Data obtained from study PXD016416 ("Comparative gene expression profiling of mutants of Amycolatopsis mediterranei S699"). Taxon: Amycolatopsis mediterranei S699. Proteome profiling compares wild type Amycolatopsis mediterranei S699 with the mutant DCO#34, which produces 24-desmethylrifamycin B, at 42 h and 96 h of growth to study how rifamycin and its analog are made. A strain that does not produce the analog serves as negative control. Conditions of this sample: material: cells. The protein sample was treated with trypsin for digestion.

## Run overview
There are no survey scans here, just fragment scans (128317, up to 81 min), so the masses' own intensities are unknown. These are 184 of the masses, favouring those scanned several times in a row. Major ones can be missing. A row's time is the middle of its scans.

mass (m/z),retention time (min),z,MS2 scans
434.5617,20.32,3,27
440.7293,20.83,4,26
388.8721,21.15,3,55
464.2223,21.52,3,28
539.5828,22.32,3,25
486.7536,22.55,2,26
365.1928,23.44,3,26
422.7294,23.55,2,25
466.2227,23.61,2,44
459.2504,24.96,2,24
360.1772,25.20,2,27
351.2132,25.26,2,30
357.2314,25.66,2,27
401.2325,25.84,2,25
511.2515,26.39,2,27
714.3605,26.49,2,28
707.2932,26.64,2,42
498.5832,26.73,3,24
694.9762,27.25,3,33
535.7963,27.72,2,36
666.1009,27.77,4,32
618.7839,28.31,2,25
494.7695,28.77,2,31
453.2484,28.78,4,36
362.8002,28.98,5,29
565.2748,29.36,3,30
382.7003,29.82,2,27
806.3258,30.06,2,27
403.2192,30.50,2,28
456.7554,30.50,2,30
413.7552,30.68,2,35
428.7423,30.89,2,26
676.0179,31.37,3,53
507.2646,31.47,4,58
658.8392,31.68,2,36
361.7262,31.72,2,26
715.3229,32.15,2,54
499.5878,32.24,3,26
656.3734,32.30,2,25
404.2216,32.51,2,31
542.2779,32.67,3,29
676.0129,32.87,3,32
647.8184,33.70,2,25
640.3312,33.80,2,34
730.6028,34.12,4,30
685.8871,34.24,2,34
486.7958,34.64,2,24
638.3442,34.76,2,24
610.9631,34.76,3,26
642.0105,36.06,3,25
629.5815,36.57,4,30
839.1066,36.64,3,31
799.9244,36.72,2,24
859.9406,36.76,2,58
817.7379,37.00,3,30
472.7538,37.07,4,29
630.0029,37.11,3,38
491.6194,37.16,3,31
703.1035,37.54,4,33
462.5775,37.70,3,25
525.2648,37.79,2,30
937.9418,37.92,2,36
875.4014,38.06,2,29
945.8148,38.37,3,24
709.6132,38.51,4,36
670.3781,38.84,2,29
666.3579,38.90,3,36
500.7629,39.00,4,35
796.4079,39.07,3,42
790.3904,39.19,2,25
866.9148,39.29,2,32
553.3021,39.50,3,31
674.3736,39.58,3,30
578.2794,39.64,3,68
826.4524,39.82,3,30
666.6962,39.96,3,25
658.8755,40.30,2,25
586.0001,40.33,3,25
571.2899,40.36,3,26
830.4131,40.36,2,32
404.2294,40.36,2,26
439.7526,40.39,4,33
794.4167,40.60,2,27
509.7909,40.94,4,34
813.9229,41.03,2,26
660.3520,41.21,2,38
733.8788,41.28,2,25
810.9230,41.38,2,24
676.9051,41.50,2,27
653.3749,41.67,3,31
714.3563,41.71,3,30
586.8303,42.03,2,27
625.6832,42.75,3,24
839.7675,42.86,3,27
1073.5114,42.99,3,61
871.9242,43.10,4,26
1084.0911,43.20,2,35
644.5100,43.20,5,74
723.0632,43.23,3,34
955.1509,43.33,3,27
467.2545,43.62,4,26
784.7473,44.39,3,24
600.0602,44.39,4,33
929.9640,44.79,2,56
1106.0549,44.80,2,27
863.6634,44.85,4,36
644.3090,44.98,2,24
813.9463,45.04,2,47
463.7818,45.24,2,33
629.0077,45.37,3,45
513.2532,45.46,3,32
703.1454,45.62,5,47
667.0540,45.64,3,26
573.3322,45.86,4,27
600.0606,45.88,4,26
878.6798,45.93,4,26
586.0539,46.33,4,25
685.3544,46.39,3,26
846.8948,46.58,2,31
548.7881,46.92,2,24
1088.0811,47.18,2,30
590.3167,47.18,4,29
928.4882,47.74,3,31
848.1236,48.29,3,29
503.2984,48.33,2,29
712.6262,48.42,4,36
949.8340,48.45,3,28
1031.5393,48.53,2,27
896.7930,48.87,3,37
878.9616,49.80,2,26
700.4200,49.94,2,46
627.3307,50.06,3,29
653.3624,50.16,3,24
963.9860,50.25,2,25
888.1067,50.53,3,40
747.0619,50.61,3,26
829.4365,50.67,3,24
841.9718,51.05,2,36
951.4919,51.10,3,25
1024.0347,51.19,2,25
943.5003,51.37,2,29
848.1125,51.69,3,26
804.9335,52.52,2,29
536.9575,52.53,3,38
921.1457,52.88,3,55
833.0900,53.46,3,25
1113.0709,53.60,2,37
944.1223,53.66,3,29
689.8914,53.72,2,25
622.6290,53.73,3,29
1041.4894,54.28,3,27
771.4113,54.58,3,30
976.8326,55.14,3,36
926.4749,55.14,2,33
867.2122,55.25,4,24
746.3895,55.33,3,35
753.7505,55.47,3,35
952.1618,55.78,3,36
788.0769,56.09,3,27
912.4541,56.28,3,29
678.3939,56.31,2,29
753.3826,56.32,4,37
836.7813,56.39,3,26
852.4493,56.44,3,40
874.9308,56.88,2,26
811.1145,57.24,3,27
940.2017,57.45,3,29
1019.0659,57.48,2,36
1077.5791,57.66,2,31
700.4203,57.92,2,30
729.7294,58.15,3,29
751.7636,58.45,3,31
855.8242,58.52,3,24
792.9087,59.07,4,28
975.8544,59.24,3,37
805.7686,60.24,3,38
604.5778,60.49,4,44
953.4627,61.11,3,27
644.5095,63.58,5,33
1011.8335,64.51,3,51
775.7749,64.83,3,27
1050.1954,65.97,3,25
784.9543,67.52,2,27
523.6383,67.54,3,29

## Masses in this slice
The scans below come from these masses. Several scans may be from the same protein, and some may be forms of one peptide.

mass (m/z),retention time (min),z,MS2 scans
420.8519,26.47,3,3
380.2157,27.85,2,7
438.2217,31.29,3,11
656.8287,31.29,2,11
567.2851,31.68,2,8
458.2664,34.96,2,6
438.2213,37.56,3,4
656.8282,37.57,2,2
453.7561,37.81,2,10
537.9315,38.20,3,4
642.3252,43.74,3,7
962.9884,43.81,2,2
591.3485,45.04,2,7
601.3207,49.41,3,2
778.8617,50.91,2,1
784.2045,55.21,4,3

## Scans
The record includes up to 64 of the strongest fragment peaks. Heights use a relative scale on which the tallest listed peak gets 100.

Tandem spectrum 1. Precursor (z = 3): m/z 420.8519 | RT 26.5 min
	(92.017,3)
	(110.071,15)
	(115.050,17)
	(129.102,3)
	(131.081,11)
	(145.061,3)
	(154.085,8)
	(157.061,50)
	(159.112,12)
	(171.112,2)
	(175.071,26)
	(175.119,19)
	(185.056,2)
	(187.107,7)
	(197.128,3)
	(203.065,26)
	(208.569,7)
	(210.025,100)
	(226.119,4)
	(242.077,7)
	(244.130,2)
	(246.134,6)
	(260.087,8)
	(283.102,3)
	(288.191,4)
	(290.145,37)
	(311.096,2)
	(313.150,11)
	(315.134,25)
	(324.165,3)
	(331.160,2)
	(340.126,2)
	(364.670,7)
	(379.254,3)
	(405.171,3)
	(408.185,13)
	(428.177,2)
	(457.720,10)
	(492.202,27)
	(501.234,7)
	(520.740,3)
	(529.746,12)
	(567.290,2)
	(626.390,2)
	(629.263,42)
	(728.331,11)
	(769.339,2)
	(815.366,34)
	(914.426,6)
ID: SDGSVSVHSDDR
Assignment confidence: 0.99
Source protein: Endonuclease NucS (nucS, A0A9R0UCV4)
Annotation:
mz,ion
110.071,imm. H
145.061,int(GS)
159.112,int(SV-CO)
175.071,a2
175.119,y1
185.056,b2-H2O
187.107,int(SV)
203.065,b2
226.119,int(GSV-H2O)
242.077,b3-H2O
244.130,int(GSV)
260.087,b3
290.145,y2
315.134,y5 2+
324.165,int(SVH)
331.160,int(GSVS)
340.126,int(HSD)
364.670,y6 2+
405.171,y3
408.185,y7 2+
428.177,b5-H2O
457.720,y8 2+
492.202,y4
501.234,y9 2+
520.740,y10-H2O 2+
529.746,y10 2+
629.263,y5
728.331,y6
769.339,b8
815.366,y7
914.426,y8

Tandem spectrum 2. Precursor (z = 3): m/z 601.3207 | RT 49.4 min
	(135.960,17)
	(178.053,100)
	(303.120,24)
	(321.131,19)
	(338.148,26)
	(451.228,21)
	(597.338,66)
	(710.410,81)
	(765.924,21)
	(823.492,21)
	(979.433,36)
ID: DGVEAHLQELLAEHIK
Assignment confidence: 0.90
Source protein: Endonuclease NucS (nucS, A0A9R0UCV4)
Annotation:
mz,ion
710.410,y6
823.492,y7
979.433,b9

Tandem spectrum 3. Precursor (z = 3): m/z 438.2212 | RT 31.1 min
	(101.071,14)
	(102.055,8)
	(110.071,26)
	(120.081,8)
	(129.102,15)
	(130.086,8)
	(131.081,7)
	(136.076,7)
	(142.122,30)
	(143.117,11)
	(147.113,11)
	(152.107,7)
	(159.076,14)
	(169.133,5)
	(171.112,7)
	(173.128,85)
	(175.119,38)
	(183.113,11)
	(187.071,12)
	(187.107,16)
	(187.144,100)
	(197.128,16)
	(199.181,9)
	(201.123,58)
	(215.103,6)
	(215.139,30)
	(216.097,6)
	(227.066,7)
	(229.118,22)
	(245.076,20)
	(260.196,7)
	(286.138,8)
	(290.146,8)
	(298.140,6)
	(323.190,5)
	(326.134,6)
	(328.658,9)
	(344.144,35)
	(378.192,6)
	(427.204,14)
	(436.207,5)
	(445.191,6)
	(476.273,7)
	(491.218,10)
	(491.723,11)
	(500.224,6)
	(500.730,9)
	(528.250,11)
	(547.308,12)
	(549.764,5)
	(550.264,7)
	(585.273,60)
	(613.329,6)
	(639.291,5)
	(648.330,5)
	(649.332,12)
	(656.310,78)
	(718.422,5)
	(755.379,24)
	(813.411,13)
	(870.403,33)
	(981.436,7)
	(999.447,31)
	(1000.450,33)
ID: ITVEDVAGTHDR
Assignment confidence: 0.99
Source protein: Pyruvate kinase (RAM_12555, A0A9R0NUS5)
Annotation:
mz,ion
102.055,imm. E
110.071,imm. H
131.081,int(GT-CO)
143.117,int(VA-CO)
159.076,int(GT)
171.112,int(VA)
173.128,int(TV-CO)
175.119,y1
183.113,int(TV-H2O)
187.107,int(DV-CO)
187.144,a2
197.128,b2-H2O
201.123,int(TV)
215.103,int(DV)
215.139,b2
227.066,int(ED-H2O)
229.118,int(VE)
245.076,int(ED)
286.138,int(DVA)
290.146,y2
326.134,int(VED-H2O)
328.658,y6 2+
344.144,int(VED)
378.192,y7 2+
427.204,y3
445.191,int(TVED)
491.218,y9-H2O 2+
491.723,y9-H2O 2+ M+1
500.224,y9 2+
528.250,y4
549.764,y10 2+
550.264,y10 2+ M+1
585.273,y5
656.310,y6
755.379,y7
870.403,y8
981.436,y9-H2O
999.447,y9
1000.450,y9 M+1

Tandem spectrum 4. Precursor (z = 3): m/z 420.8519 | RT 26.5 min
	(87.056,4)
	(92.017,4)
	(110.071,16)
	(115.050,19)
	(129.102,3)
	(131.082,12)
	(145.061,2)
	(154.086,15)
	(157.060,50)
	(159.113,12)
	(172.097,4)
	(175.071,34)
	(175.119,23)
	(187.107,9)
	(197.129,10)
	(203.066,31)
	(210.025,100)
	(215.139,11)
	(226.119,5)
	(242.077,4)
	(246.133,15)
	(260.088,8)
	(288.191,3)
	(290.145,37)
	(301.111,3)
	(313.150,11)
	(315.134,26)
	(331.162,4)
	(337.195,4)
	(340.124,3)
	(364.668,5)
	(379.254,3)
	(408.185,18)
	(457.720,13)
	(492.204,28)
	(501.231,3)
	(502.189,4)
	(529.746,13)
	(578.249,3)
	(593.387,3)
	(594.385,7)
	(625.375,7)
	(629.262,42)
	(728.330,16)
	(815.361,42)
The same precursor as scan 1 and at about the same time. Shared peaks include scan 1's y5 2+, y6, y6 2+, y7, y7 2+, y8 2+, y9 2+ and y10 2+.
ID: SDGSVSVHSDDR
Assignment confidence: 0.99
Source protein: Endonuclease NucS (nucS, A0A9R0UCV4)
Annotation:
mz,ion
110.071,imm. H
145.061,int(GS)
159.113,int(SV-CO)
175.071,a2
175.119,y1
187.107,int(SV)
203.066,b2
242.077,b3-H2O
260.088,b3
290.145,y2
315.134,y5 2+
331.162,int(GSVS)
340.124,int(HSD)
364.668,y6 2+
408.185,y7 2+
457.720,y8 2+
492.204,y4
501.231,y9 2+
529.746,y10 2+
578.249,y11-H2O 2+
629.262,y5
728.330,y6
815.361,y7

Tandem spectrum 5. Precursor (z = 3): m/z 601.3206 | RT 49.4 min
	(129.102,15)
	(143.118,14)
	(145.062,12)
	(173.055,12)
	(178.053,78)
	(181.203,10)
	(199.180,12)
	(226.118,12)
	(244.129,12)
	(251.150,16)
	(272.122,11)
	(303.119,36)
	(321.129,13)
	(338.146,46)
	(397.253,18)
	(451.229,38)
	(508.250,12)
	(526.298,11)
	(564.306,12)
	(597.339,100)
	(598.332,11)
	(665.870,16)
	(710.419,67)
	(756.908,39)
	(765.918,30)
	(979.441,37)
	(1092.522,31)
ID: DGVEAHLQELLAEHIK
Assignment confidence: 0.99
Source protein: Endonuclease NucS (nucS, A0A9R0UCV4)
Annotation:
mz,ion
129.102,y1-H2O
145.062,a2
173.055,b2
244.129,a3
251.150,int(HL)
272.122,b3
338.146,int(EAH)
397.253,y3
451.229,int(EAHL)
508.250,int(HLQE)
526.298,y4
597.339,y5
665.870,y11 2+
710.419,y6
756.908,y13-H2O 2+
765.918,y13 2+
979.441,b9
1092.522,b10

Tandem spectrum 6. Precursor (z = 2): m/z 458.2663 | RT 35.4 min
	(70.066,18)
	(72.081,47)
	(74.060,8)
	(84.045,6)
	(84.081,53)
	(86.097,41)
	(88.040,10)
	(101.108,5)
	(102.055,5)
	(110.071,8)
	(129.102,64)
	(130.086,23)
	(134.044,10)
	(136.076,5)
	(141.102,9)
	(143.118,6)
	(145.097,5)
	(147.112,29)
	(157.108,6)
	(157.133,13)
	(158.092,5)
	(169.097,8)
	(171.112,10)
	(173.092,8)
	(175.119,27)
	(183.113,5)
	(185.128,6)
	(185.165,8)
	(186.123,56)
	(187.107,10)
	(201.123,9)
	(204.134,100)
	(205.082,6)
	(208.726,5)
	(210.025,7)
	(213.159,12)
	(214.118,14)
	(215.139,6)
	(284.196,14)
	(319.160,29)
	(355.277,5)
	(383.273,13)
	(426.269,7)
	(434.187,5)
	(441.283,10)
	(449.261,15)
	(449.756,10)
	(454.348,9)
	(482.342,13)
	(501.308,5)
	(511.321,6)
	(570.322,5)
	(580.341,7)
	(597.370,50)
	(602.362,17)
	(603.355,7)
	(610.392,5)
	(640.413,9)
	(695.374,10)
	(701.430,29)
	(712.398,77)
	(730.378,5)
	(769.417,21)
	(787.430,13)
ID: RLLVDDGK
Assignment confidence: 0.99
Source protein: Pyruvate kinase (RAM_12555, A0A9R0NUS5)
Annotation:
mz,ion
72.081,imm. V
84.081,imm. K-NH3
86.097,imm. L/I
88.040,imm. D
101.108,imm. K
129.102,y1-H2O
130.086,y1-NH3
147.112,y1
185.165,int(LV-CO)
186.123,y2-H2O
187.107,y2-NH3
204.134,y2
213.159,int(LV)
319.160,y3
355.277,a3
383.273,b3
434.187,y4
449.261,precursor-H2O 2+
449.756,precursor-NH3 2+
454.348,a4
482.342,b4
580.341,b5-NH3
597.370,b5
695.374,b6-NH3
712.398,b6
769.417,b7

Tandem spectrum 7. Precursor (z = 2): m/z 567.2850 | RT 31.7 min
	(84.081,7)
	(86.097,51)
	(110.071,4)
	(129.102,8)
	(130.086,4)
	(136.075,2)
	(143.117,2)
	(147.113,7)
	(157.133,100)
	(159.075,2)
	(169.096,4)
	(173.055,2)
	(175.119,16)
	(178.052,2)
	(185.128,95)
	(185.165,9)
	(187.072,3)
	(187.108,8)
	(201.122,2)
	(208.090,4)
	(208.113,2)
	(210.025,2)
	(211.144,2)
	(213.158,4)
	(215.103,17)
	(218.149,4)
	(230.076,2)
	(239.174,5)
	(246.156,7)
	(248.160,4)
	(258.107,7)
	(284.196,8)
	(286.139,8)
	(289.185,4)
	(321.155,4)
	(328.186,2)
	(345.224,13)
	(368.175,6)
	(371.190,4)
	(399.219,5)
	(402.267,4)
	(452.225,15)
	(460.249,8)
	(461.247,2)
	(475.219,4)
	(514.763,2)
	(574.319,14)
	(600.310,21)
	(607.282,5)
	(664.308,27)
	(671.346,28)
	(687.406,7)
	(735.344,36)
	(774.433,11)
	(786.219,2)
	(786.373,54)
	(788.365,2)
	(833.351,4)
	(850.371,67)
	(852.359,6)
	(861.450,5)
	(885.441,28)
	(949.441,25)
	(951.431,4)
ID: ALVDAGM[Oxidation]DVAR
Assignment confidence: 0.99
Source protein: Pyruvate kinase (RAM_12555, A0A9R0NUS5)
Annotation:
mz,ion
86.097,imm. L/I
157.133,a2
159.075,int(DA-CO)
175.119,y1
185.128,b2
185.165,int(LV-CO)
187.072,int(DA)
187.108,int(VD-CO)
213.158,int(LV)
215.103,int(VD)
246.156,y2
284.196,b3
286.139,int(VDA)
328.186,int(LVD)
345.224,y3
368.175,y7 2+
399.219,b4
460.249,y4
475.219,y9 2+
600.310,y6-CH4SO
607.282,y5
664.308,y6
671.346,y7-CH4SO
735.344,y7
786.373,y8-CH4SO
833.351,y8-NH3
850.371,y8
885.441,y9-CH4SO
949.441,y9

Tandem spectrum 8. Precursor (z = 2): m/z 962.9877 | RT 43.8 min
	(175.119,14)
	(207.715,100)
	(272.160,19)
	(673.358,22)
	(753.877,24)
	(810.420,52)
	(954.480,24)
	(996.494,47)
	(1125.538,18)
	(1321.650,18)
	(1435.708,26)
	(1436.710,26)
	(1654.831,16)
ID: LGTFAGGPVEWHNGDIVR
Assignment confidence: 0.99
Source protein: Pyruvate kinase (RAM_12555, A0A9R0NUS5)
Annotation:
mz,ion
175.119,y1
272.160,b3
673.358,y6
753.877,y14 2+
810.420,y7
954.480,precursor-NH3 2+
996.494,y8
1125.538,y9
1321.650,y11
1435.708,y13
1436.710,y13 M+1

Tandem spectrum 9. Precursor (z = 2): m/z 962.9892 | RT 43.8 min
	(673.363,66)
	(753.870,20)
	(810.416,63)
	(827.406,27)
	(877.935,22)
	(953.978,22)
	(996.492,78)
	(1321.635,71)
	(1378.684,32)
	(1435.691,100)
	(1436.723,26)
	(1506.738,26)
Same precursor as scan 8 and at about the same time. The peaks in common include scan 8's y6, y7, y8, y11, y13 and y14 2+.
ID: LGTFAGGPVEWHNGDIVR
Assignment confidence: 0.90
Source protein: Pyruvate kinase (RAM_12555, A0A9R0NUS5)
Annotation:
mz,ion
673.363,y6
753.870,y14 2+
810.416,y7
827.406,y15 2+
877.935,y16 2+
953.978,precursor-H2O 2+
996.492,y8
1321.635,y11
1378.684,y12
1435.691,y13
1506.738,y14

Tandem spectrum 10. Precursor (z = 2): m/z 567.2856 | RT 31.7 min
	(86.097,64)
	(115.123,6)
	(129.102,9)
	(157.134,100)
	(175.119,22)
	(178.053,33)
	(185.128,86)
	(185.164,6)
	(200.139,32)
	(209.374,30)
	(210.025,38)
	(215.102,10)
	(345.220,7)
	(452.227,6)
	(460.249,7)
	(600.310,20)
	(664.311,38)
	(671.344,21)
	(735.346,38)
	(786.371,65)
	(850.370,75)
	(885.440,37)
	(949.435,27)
The same precursor as scan 7 and at about the same time. The peaks in common include that scan's b2, y1, y3, y4, y6, y7, y8 and y9.
ID: ALVDAGM[Oxidation]DVAR
Assignment confidence: 0.99
Source protein: Pyruvate kinase (RAM_12555, A0A9R0NUS5)
Annotation:
mz,ion
86.097,imm. L/I
157.134,a2
175.119,y1
185.128,b2
215.102,int(VD)
345.220,y3
460.249,y4
600.310,y6-CH4SO
664.311,y6
671.344,y7-CH4SO
735.346,y7
786.371,y8-CH4SO
850.370,y8
885.440,y9-CH4SO
949.435,y9

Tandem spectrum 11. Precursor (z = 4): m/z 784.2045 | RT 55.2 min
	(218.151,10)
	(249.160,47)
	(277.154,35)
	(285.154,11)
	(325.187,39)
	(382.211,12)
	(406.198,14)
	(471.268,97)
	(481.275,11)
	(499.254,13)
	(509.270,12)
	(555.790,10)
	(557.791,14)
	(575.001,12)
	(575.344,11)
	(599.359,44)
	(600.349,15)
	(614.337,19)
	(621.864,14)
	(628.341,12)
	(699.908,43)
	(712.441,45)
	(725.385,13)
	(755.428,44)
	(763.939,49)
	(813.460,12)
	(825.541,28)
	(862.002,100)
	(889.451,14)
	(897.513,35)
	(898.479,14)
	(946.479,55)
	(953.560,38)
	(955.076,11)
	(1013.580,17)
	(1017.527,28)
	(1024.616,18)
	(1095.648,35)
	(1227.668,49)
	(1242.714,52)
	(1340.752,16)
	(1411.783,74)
ID: YLELLNRDPLLAPVQGVFAAQIIKPQAR
Assignment confidence: 0.99
Source protein: Endonuclease NucS (nucS, A0A9R0UCV4)
Annotation:
mz,ion
249.160,a2
277.154,b2
285.154,int(VQG)
325.187,int(PVQ)
406.198,b3
471.268,y4
481.275,int(PVQGV)
509.270,b8 2+
557.791,b9 2+
575.001,y16 3+
599.359,y5
614.337,b10 2+
621.864,y11 2+
628.341,int(PVQGVF)
699.908,y13 2+
712.441,y6
755.428,y14-NH3 2+
763.939,y14 2+
813.460,y15 2+
862.002,y16 2+
897.513,y17 2+
1017.527,b8
1024.616,y9
1095.648,y10
1227.668,b10
1242.714,y11
1340.752,b11
1411.783,b12

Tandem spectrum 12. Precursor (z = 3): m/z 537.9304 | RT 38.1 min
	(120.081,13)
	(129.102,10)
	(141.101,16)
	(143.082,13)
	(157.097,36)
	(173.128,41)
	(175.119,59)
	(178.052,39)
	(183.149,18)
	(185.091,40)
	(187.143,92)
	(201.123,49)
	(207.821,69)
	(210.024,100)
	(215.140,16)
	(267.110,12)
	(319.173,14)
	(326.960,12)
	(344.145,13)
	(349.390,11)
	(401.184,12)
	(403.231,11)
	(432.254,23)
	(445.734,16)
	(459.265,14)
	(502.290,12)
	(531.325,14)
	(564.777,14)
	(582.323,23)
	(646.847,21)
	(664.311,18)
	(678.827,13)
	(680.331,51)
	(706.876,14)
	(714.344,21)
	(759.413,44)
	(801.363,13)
ID: SPADIDLVHQVM[Oxidation]DR
Assignment confidence: 0.90
Source protein: Pyruvate kinase (RAM_12555, A0A9R0NUS5)
Annotation:
mz,ion
157.097,a2
175.119,y1
185.091,b2
344.145,int(DID)
401.184,y6 2+
564.777,y9 2+
664.311,y5
678.827,y11 2+
714.344,y12 2+
801.363,y6

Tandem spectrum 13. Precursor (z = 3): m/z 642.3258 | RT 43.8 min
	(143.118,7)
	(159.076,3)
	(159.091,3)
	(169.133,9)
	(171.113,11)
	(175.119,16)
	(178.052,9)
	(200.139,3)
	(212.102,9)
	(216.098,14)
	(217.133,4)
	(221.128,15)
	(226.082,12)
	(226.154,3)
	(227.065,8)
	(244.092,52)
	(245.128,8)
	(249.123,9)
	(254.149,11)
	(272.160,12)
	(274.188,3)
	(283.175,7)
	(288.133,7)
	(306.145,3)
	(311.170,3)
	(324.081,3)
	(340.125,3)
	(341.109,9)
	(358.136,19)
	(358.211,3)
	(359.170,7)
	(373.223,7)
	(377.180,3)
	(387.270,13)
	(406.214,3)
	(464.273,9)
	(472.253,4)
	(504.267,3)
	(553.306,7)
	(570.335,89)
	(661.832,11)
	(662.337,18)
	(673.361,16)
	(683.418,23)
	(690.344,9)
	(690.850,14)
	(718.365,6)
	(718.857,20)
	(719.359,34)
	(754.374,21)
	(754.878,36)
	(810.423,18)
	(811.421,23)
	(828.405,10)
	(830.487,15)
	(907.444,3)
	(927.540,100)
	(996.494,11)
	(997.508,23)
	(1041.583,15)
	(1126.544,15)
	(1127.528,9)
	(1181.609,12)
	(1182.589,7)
The same neutral mass as scan 8, in a different charge state and at about the same time. Recurring here: scan 8's b3, y1, y6, y7 and y8.
ID: LGTFAGGPVEWHNGDIVR
Assignment confidence: 0.90
Source protein: Pyruvate kinase (RAM_12555, A0A9R0NUS5)
Annotation:
mz,ion
143.118,a2
159.091,imm. W
171.113,b2
175.119,y1
254.149,b3-H2O
272.160,b3
274.188,y2
387.270,y3
472.253,b5-H2O
673.361,y6
718.365,y13 2+
810.423,y7
996.494,y8

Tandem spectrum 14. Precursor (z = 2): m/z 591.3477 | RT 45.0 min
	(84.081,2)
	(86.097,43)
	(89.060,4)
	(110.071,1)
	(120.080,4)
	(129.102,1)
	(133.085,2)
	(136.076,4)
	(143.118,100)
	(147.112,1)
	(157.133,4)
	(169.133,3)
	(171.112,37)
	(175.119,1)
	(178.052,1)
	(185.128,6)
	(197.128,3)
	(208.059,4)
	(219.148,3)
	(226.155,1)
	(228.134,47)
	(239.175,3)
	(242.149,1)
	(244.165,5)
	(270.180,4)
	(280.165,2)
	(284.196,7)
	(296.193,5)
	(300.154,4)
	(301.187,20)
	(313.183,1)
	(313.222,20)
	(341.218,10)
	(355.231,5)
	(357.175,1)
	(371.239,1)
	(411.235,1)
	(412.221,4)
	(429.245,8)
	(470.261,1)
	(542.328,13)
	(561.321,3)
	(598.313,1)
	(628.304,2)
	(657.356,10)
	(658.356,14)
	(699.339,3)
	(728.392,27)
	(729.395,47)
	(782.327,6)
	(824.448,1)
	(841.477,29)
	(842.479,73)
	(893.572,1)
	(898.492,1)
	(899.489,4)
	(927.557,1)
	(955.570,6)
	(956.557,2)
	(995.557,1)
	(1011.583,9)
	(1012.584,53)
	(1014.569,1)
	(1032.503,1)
ID: AVGILADLQGPK
Assignment confidence: 0.99
Source protein: Pyruvate kinase (RAM_12555, A0A9R0NUS5)
Annotation:
mz,ion
84.081,imm. K-NH3
86.097,imm. L/I
129.102,y1-H2O
143.118,a2
147.112,y1
157.133,int(LA-CO)
171.112,b2
185.128,int(LA)
226.155,y2-H2O
228.134,b3
242.149,int(LQ)
244.165,y2
270.180,int(VGI)
284.196,int(GIL)
300.154,int(LAD)
301.187,y3
313.222,a4
341.218,b4
355.231,int(GILA)
357.175,int(DLQ)
411.235,y4-H2O
412.221,y4-NH3
429.245,y4
542.328,y5
657.356,y6
728.392,y7
824.448,y8-NH3
841.477,y8
1011.583,y10

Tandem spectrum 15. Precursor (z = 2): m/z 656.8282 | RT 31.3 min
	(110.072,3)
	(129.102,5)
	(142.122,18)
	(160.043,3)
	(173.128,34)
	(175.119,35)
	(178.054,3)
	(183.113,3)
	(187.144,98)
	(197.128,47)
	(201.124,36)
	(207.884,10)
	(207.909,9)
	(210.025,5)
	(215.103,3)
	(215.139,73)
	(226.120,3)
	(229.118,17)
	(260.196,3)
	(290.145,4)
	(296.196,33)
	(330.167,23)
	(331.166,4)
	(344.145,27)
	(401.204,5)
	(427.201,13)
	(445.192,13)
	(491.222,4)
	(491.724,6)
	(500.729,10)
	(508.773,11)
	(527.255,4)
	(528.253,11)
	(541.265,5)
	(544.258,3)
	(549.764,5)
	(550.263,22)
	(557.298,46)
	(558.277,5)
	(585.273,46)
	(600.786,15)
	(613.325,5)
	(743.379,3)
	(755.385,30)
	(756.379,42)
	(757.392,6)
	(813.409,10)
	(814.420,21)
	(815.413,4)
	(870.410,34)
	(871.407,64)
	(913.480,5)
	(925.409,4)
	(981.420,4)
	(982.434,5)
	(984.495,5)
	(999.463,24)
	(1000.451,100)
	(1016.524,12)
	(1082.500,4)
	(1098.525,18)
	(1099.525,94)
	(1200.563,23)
Same neutral mass as scan 3, at another charge and at about the same time. Shared peaks include that scan's y2, y3, y4, y5, y7, y8, y9 and y10 2+.
ID: ITVEDVAGTHDR
Assignment confidence: 0.99
Source protein: Pyruvate kinase (RAM_12555, A0A9R0NUS5)
Annotation:
mz,ion
110.072,imm. H
173.128,int(TV-CO)
175.119,y1
183.113,int(TV-H2O)
187.144,a2
197.128,b2-H2O
201.124,int(TV)
215.103,int(DV)
215.139,b2
229.118,int(VE)
290.145,y2
296.196,b3-H2O
330.167,int(TVE)
344.145,int(VED)
427.201,y3
445.192,int(TVED)
491.222,y9-H2O 2+
491.724,y9-NH3 2+
528.253,y4
549.764,y10 2+
558.277,b5
585.273,y5
755.385,y7
870.410,y8
982.434,y9-NH3
999.463,y9
1098.525,y10

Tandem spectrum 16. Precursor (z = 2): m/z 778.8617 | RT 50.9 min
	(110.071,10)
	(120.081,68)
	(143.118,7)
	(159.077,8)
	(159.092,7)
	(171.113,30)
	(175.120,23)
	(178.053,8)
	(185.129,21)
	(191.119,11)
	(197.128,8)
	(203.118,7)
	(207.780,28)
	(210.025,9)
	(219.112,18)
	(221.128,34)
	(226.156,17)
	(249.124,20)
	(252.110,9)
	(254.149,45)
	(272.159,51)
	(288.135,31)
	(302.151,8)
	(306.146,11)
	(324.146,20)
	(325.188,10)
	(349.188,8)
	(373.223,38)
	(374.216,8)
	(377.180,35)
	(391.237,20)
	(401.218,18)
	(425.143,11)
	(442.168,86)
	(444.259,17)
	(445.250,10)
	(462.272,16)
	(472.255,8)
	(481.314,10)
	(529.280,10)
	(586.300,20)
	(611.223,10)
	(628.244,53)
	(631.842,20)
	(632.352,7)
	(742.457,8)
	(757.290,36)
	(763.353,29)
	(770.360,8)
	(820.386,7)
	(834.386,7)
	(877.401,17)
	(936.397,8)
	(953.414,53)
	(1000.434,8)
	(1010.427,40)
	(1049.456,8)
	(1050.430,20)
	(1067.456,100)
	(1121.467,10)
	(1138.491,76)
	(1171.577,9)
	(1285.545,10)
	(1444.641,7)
Relative to scan 13, the neutral mass is about 368.25 Da lighter. The peaks in common include scan 13's b2 and b3. Moved by the same mass: that scan's y7 to 442.168 (y4 here), y8 to 628.244 (y5 here).
ID: LGTFAGGPVEWHNGD
Assignment confidence: 0.99
Source protein: Pyruvate kinase (RAM_12555, A0A9R0NUS5)
Annotation:
mz,ion
110.071,imm. H
120.081,imm. F
143.118,a2
159.077,int(GT)
159.092,imm. W
171.113,b2
191.119,int(FA-CO)
197.128,int(PV)
219.112,int(FA)
221.128,int(TF-CO)
249.124,int(TF)
252.110,int(HN)
254.149,b3-H2O
272.159,b3
288.135,int(GTF-H2O)
306.146,int(GTF)
324.146,int(WH)
377.180,int(GTFA)
401.218,b4-H2O
425.143,y4-NH3
442.168,y4
472.255,b5-H2O
529.280,b6-H2O
586.300,b7-H2O
611.223,y5-NH3
628.244,y5
757.290,y6
763.353,int(PVEWHN)
770.360,precursor-NH3 2+
936.397,y8-NH3
953.414,y8
1010.427,y9
1049.456,y10-H2O
1050.430,y10-NH3
1067.456,y10
1121.467,y11-NH3
1138.491,y11
1285.545,y12

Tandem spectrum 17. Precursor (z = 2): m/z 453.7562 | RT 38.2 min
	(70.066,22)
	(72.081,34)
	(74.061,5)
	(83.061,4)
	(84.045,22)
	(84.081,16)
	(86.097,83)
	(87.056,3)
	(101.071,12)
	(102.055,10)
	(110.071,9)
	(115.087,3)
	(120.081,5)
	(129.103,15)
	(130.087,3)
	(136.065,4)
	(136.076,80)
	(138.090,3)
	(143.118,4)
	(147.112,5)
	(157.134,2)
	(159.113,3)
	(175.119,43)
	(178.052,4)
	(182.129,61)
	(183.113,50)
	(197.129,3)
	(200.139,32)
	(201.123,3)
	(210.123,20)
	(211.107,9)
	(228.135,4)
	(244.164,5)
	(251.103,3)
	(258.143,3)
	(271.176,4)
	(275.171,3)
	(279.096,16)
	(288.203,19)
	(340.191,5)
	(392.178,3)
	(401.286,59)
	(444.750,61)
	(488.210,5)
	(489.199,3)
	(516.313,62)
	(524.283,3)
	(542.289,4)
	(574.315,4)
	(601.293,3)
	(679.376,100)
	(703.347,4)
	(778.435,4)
ID: QVYDLIR
Assignment confidence: 0.99
Source protein: Pyruvate kinase (RAM_12555, A0A9R0NUS5)
Annotation:
mz,ion
72.081,imm. V
84.045,imm. Q-NH3
86.097,imm. L/I
101.071,a1
136.076,imm. Y
175.119,y1
200.139,a2
210.123,b2-H2O
211.107,b2-NH3
228.135,b2
251.103,int(YD-CO)
271.176,y2-NH3
279.096,int(YD)
288.203,y2
340.191,y5 2+
392.178,int(YDL)
401.286,y3
444.750,precursor-H2O 2+
488.210,b4-H2O
489.199,b4-NH3
516.313,y4
601.293,b5-H2O
679.376,y5

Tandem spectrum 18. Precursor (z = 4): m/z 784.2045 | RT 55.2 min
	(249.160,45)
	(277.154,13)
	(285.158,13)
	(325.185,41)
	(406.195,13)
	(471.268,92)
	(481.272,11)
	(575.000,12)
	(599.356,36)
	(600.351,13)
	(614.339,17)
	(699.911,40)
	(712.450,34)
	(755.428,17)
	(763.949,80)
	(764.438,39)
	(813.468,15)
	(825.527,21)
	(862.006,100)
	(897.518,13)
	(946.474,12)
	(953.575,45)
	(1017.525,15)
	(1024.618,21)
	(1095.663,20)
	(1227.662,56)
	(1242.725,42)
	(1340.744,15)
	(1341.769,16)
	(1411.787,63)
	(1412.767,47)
The same precursor as scan 11 and at about the same time. Recurring here: that scan's y10, y11, y13 2+, y14 2+, y15 2+, y16 2+, y16 3+ and y17 2+.
ID: YLELLNRDPLLAPVQGVFAAQIIKPQAR
Assignment confidence: 0.99
Source protein: Endonuclease NucS (nucS, A0A9R0UCV4)
Annotation:
mz,ion
249.160,a2
277.154,b2
325.185,int(PVQ)
406.195,b3
471.268,y4
481.272,int(PVQGV)
575.000,y16 3+
599.356,y5
614.339,b10 2+
699.911,y13 2+
712.450,y6
755.428,y14-NH3 2+
763.949,y14 2+
813.468,y15 2+
825.527,y7
862.006,y16 2+
897.518,y17 2+
953.575,y8
1017.525,b8
1024.618,y9
1095.663,y10
1227.662,b10
1242.725,y11
1340.744,b11
1341.769,y12
1411.787,b12

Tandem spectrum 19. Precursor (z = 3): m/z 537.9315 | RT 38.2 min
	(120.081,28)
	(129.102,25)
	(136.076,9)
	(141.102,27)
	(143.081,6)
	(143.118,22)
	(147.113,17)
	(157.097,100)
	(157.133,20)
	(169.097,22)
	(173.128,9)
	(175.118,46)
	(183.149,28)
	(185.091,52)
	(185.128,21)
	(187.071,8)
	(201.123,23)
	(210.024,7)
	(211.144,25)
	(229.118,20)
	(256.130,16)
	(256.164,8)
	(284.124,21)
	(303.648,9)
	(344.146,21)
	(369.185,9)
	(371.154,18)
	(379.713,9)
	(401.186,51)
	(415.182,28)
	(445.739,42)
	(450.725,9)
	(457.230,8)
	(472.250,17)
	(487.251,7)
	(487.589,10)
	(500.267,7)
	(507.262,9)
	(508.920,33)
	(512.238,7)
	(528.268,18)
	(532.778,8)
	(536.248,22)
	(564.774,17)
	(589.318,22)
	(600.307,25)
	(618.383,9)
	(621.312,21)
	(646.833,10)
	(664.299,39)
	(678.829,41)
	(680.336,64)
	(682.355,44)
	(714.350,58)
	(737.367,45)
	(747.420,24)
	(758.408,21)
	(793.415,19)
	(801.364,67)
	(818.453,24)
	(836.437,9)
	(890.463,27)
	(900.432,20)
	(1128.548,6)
The same precursor as scan 12 and at about the same time. The peaks in common include scan 12's b2, y1, y5, y6, y6 2+, y9 2+, y11 2+ and y12 2+.
ID: SPADIDLVHQVM[Oxidation]DR
Assignment confidence: 0.99
Source protein: Pyruvate kinase (RAM_12555, A0A9R0NUS5)
Annotation:
mz,ion
141.102,int(PA-CO)
157.097,a2
169.097,int(PA)
175.118,y1
185.091,b2
187.071,int(AD)
201.123,int(DI-CO)
229.118,int(DI)
256.130,b3
284.124,int(PAD)
344.146,int(DID)
369.185,y6-CH4SO 2+
371.154,b4
401.186,y6 2+
415.182,int(ADID)
450.725,y7 2+
457.230,int(DIDL)
472.250,y4-CH4SO
507.262,y8 2+
508.920,y13 3+
532.778,y9-CH4SO 2+
536.248,y4
564.774,y9 2+
589.318,y10-CH4SO 2+
600.307,y5-CH4SO
621.312,y10 2+
646.833,y11-CH4SO 2+
664.299,y5
678.829,y11 2+
714.350,y12 2+
737.367,y6-CH4SO
801.364,y6
836.437,y7-CH4SO
900.432,y7
1128.548,y9

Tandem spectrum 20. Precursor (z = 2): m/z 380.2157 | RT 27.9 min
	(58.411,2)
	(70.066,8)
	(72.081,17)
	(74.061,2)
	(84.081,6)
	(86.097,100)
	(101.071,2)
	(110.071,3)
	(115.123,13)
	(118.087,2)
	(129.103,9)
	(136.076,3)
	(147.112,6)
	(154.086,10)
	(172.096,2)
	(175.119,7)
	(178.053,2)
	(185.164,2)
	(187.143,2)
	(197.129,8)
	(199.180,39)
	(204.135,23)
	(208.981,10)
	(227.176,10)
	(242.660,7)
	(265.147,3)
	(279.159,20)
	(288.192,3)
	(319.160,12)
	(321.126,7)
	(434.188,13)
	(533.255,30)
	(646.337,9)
Against scan 6, this peptide measures about 156.10 Da lighter. Shared peaks include scan 6's y1, y2, y3 and y4. Shifted by that mass: that scan's b3 to 227.176 (b2 here).
ID: LLVDDGK
Assignment confidence: 0.99
Source protein: Pyruvate kinase (RAM_12555, A0A9R0NUS5)
Annotation:
mz,ion
72.081,imm. V
84.081,imm. K-NH3
86.097,imm. L/I
129.103,y1-H2O
147.112,y1
199.180,a2
204.135,y2
227.176,b2
319.160,y3
434.188,y4
533.255,y5
646.337,y6

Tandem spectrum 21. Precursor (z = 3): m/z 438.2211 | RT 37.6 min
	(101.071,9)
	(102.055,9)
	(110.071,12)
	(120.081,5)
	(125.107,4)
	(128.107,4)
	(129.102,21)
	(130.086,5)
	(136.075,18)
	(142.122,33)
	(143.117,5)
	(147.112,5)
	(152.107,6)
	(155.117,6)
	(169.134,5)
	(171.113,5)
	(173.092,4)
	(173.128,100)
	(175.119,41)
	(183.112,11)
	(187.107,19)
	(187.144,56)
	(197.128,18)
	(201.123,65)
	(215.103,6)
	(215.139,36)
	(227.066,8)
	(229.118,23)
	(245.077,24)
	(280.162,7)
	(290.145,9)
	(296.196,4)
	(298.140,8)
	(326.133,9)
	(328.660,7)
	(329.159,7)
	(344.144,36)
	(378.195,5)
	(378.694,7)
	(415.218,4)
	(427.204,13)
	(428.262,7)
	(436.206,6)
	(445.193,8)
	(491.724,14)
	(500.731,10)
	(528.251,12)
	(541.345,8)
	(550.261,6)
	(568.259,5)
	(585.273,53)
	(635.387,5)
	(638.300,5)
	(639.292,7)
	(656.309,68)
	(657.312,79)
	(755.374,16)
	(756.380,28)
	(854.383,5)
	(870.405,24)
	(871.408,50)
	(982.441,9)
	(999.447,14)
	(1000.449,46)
The same precursor as scan 3, but 6 min later. The peaks in common include scan 3's y4, y5, y6, y6 2+, y7, y7 2+, y8 and y9.
ID: ITVEDVAGTHDR
Assignment confidence: 0.99
Source protein: Pyruvate kinase (RAM_12555, A0A9R0NUS5)
Annotation:
mz,ion
102.055,imm. E
110.071,imm. H
175.119,y1
187.144,a2
197.128,b2-H2O
215.139,b2
290.145,y2
296.196,b3-H2O
326.133,int(VED-H2O)
328.660,y6 2+
344.144,int(VED)
378.195,y7 2+
427.204,y3
445.193,int(TVED)
528.251,y4
585.273,y5
638.300,y6-H2O
656.309,y6
755.374,y7
870.405,y8
999.447,y9

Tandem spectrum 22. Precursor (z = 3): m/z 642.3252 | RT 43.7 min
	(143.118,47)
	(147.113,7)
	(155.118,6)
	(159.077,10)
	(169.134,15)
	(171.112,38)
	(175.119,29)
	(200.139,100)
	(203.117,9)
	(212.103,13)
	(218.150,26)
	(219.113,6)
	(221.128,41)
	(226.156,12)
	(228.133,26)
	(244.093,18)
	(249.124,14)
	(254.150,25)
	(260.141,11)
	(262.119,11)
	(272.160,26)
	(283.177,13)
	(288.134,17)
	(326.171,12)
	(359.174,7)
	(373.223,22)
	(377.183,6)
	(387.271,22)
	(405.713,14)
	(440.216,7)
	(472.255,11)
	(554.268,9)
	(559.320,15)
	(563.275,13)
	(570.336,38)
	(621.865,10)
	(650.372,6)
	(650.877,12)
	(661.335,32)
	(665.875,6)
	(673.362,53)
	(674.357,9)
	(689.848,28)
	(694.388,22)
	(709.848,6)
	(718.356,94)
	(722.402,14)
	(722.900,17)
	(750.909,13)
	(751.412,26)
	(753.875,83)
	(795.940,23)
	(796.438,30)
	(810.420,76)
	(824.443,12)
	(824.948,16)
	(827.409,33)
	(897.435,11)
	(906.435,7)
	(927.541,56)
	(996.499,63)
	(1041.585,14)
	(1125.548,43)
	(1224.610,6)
The same precursor as scan 13 and at about the same time. Shared peaks include scan 13's b2, b3, y1, y3, y6, y7, y8 and y13 2+.
ID: LGTFAGGPVEWHNGDIVR
Assignment confidence: 0.99
Source protein: Pyruvate kinase (RAM_12555, A0A9R0NUS5)
Annotation:
mz,ion
143.118,a2
159.077,int(GT)
171.112,b2
175.119,y1
212.103,int(GGP)
219.113,int(FA)
221.128,int(TF-CO)
249.124,int(TF)
254.150,b3-H2O
272.160,b3
326.171,int(PVE)
377.183,int(GTFA)
387.271,y3
405.713,y7 2+
472.255,b5-H2O
554.268,y9-H2O 2+
559.320,y5
563.275,y9 2+
661.335,y11 2+
673.362,y6
689.848,y12 2+
709.848,y13-NH3 2+
718.356,y13 2+
753.875,y14 2+
810.420,y7
827.409,y15 2+
897.435,y17-H2O 2+
906.435,y17 2+
996.499,y8
1125.548,y9
1224.610,y10

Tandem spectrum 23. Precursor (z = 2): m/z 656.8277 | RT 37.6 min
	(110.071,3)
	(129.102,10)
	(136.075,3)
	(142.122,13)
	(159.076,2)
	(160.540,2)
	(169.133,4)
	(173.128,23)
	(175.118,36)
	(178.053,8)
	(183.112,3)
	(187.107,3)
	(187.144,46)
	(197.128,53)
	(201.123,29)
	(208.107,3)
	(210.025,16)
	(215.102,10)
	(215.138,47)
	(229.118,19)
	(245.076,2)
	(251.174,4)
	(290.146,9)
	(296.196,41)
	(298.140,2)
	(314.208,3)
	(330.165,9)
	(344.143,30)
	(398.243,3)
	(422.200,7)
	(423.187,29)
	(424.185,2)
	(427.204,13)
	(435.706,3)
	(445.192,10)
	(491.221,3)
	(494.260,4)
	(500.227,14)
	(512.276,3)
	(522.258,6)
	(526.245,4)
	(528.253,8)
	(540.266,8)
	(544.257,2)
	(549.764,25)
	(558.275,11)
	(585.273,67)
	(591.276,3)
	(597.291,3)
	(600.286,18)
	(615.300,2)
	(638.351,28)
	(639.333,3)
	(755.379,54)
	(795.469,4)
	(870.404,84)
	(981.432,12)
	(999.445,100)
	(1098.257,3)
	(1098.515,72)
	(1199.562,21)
The same neutral mass as scan 21, in a different charge state and at about the same time. The peaks in common include scan 21's y1, y2, y3, y4, y5, y7, y8 and y9.
ID: ITVEDVAGTHDR
Assignment confidence: 0.99
Source protein: Pyruvate kinase (RAM_12555, A0A9R0NUS5)
Annotation:
mz,ion
110.071,imm. H
159.076,int(GT)
173.128,int(TV-CO)
175.118,y1
183.112,int(TV-H2O)
187.107,int(DV-CO)
187.144,a2
197.128,b2-H2O
201.123,int(TV)
215.102,int(DV)
215.138,b2
229.118,int(VE)
245.076,int(ED)
290.146,y2
296.196,b3-H2O
314.208,b3
330.165,int(TVE)
344.143,int(VED)
427.204,y3
435.706,y8 2+
445.192,int(TVED)
491.221,y9-H2O 2+
500.227,y9 2+
528.253,y4
540.266,b5-H2O
549.764,y10 2+
558.275,b5
585.273,y5
591.276,y11-H2O 2+
600.286,y11 2+
639.333,b6-H2O
755.379,y7
870.404,y8
981.432,y9-H2O
999.445,y9
1098.515,y10
1199.562,y11

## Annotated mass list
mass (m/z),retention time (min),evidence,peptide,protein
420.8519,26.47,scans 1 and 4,SDGSVSVHSDDR,nucS
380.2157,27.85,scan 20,LLVDDGK,Pyruvate kinase (A0A9R0NUS5)
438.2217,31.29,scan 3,ITVEDVAGTHDR,Pyruvate kinase (A0A9R0NUS5)
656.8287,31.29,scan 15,ITVEDVAGTHDR,Pyruvate kinase (A0A9R0NUS5)
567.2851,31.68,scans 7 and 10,ALVDAGM[Oxidation]DVAR,Pyruvate kinase (A0A9R0NUS5)
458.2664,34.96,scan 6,RLLVDDGK,Pyruvate kinase (A0A9R0NUS5)
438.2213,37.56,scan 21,ITVEDVAGTHDR,Pyruvate kinase (A0A9R0NUS5)
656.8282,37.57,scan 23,ITVEDVAGTHDR,Pyruvate kinase (A0A9R0NUS5)
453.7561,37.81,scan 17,QVYDLIR,Pyruvate kinase (A0A9R0NUS5)
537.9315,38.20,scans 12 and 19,SPADIDLVHQVM[Oxidation]DR,Pyruvate kinase (A0A9R0NUS5)
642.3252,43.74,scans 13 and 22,LGTFAGGPVEWHNGDIVR,Pyruvate kinase (A0A9R0NUS5)
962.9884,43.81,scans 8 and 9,LGTFAGGPVEWHNGDIVR,Pyruvate kinase (A0A9R0NUS5)
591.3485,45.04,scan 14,AVGILADLQGPK,Pyruvate kinase (A0A9R0NUS5)
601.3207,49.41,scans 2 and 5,DGVEAHLQELLAEHIK,nucS
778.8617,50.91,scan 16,LGTFAGGPVEWHNGD,Pyruvate kinase (A0A9R0NUS5)
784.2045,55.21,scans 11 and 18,YLELLNRDPLLAPVQGVFAAQIIKPQAR,nucS

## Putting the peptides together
- Scans 1, 2, 4, 5, 11 and 18: 3 peptides of Endonuclease NucS (nucS, A0A9R0UCV4). These scans cover residues 31-42, 97-112 and 163-190 of its 219 residues.
- Scans 3, 6, 7, 8, 9, 10, 12, 13, 14, 15, 16, 17, 19, 20, 21, 22 and 23: 9 peptides of Pyruvate kinase (RAM_12555, A0A9R0NUS5). These scans cover residues 23-33, 46-52, 61-72, 75-104, 121-128 and 195-208 of its 474 residues.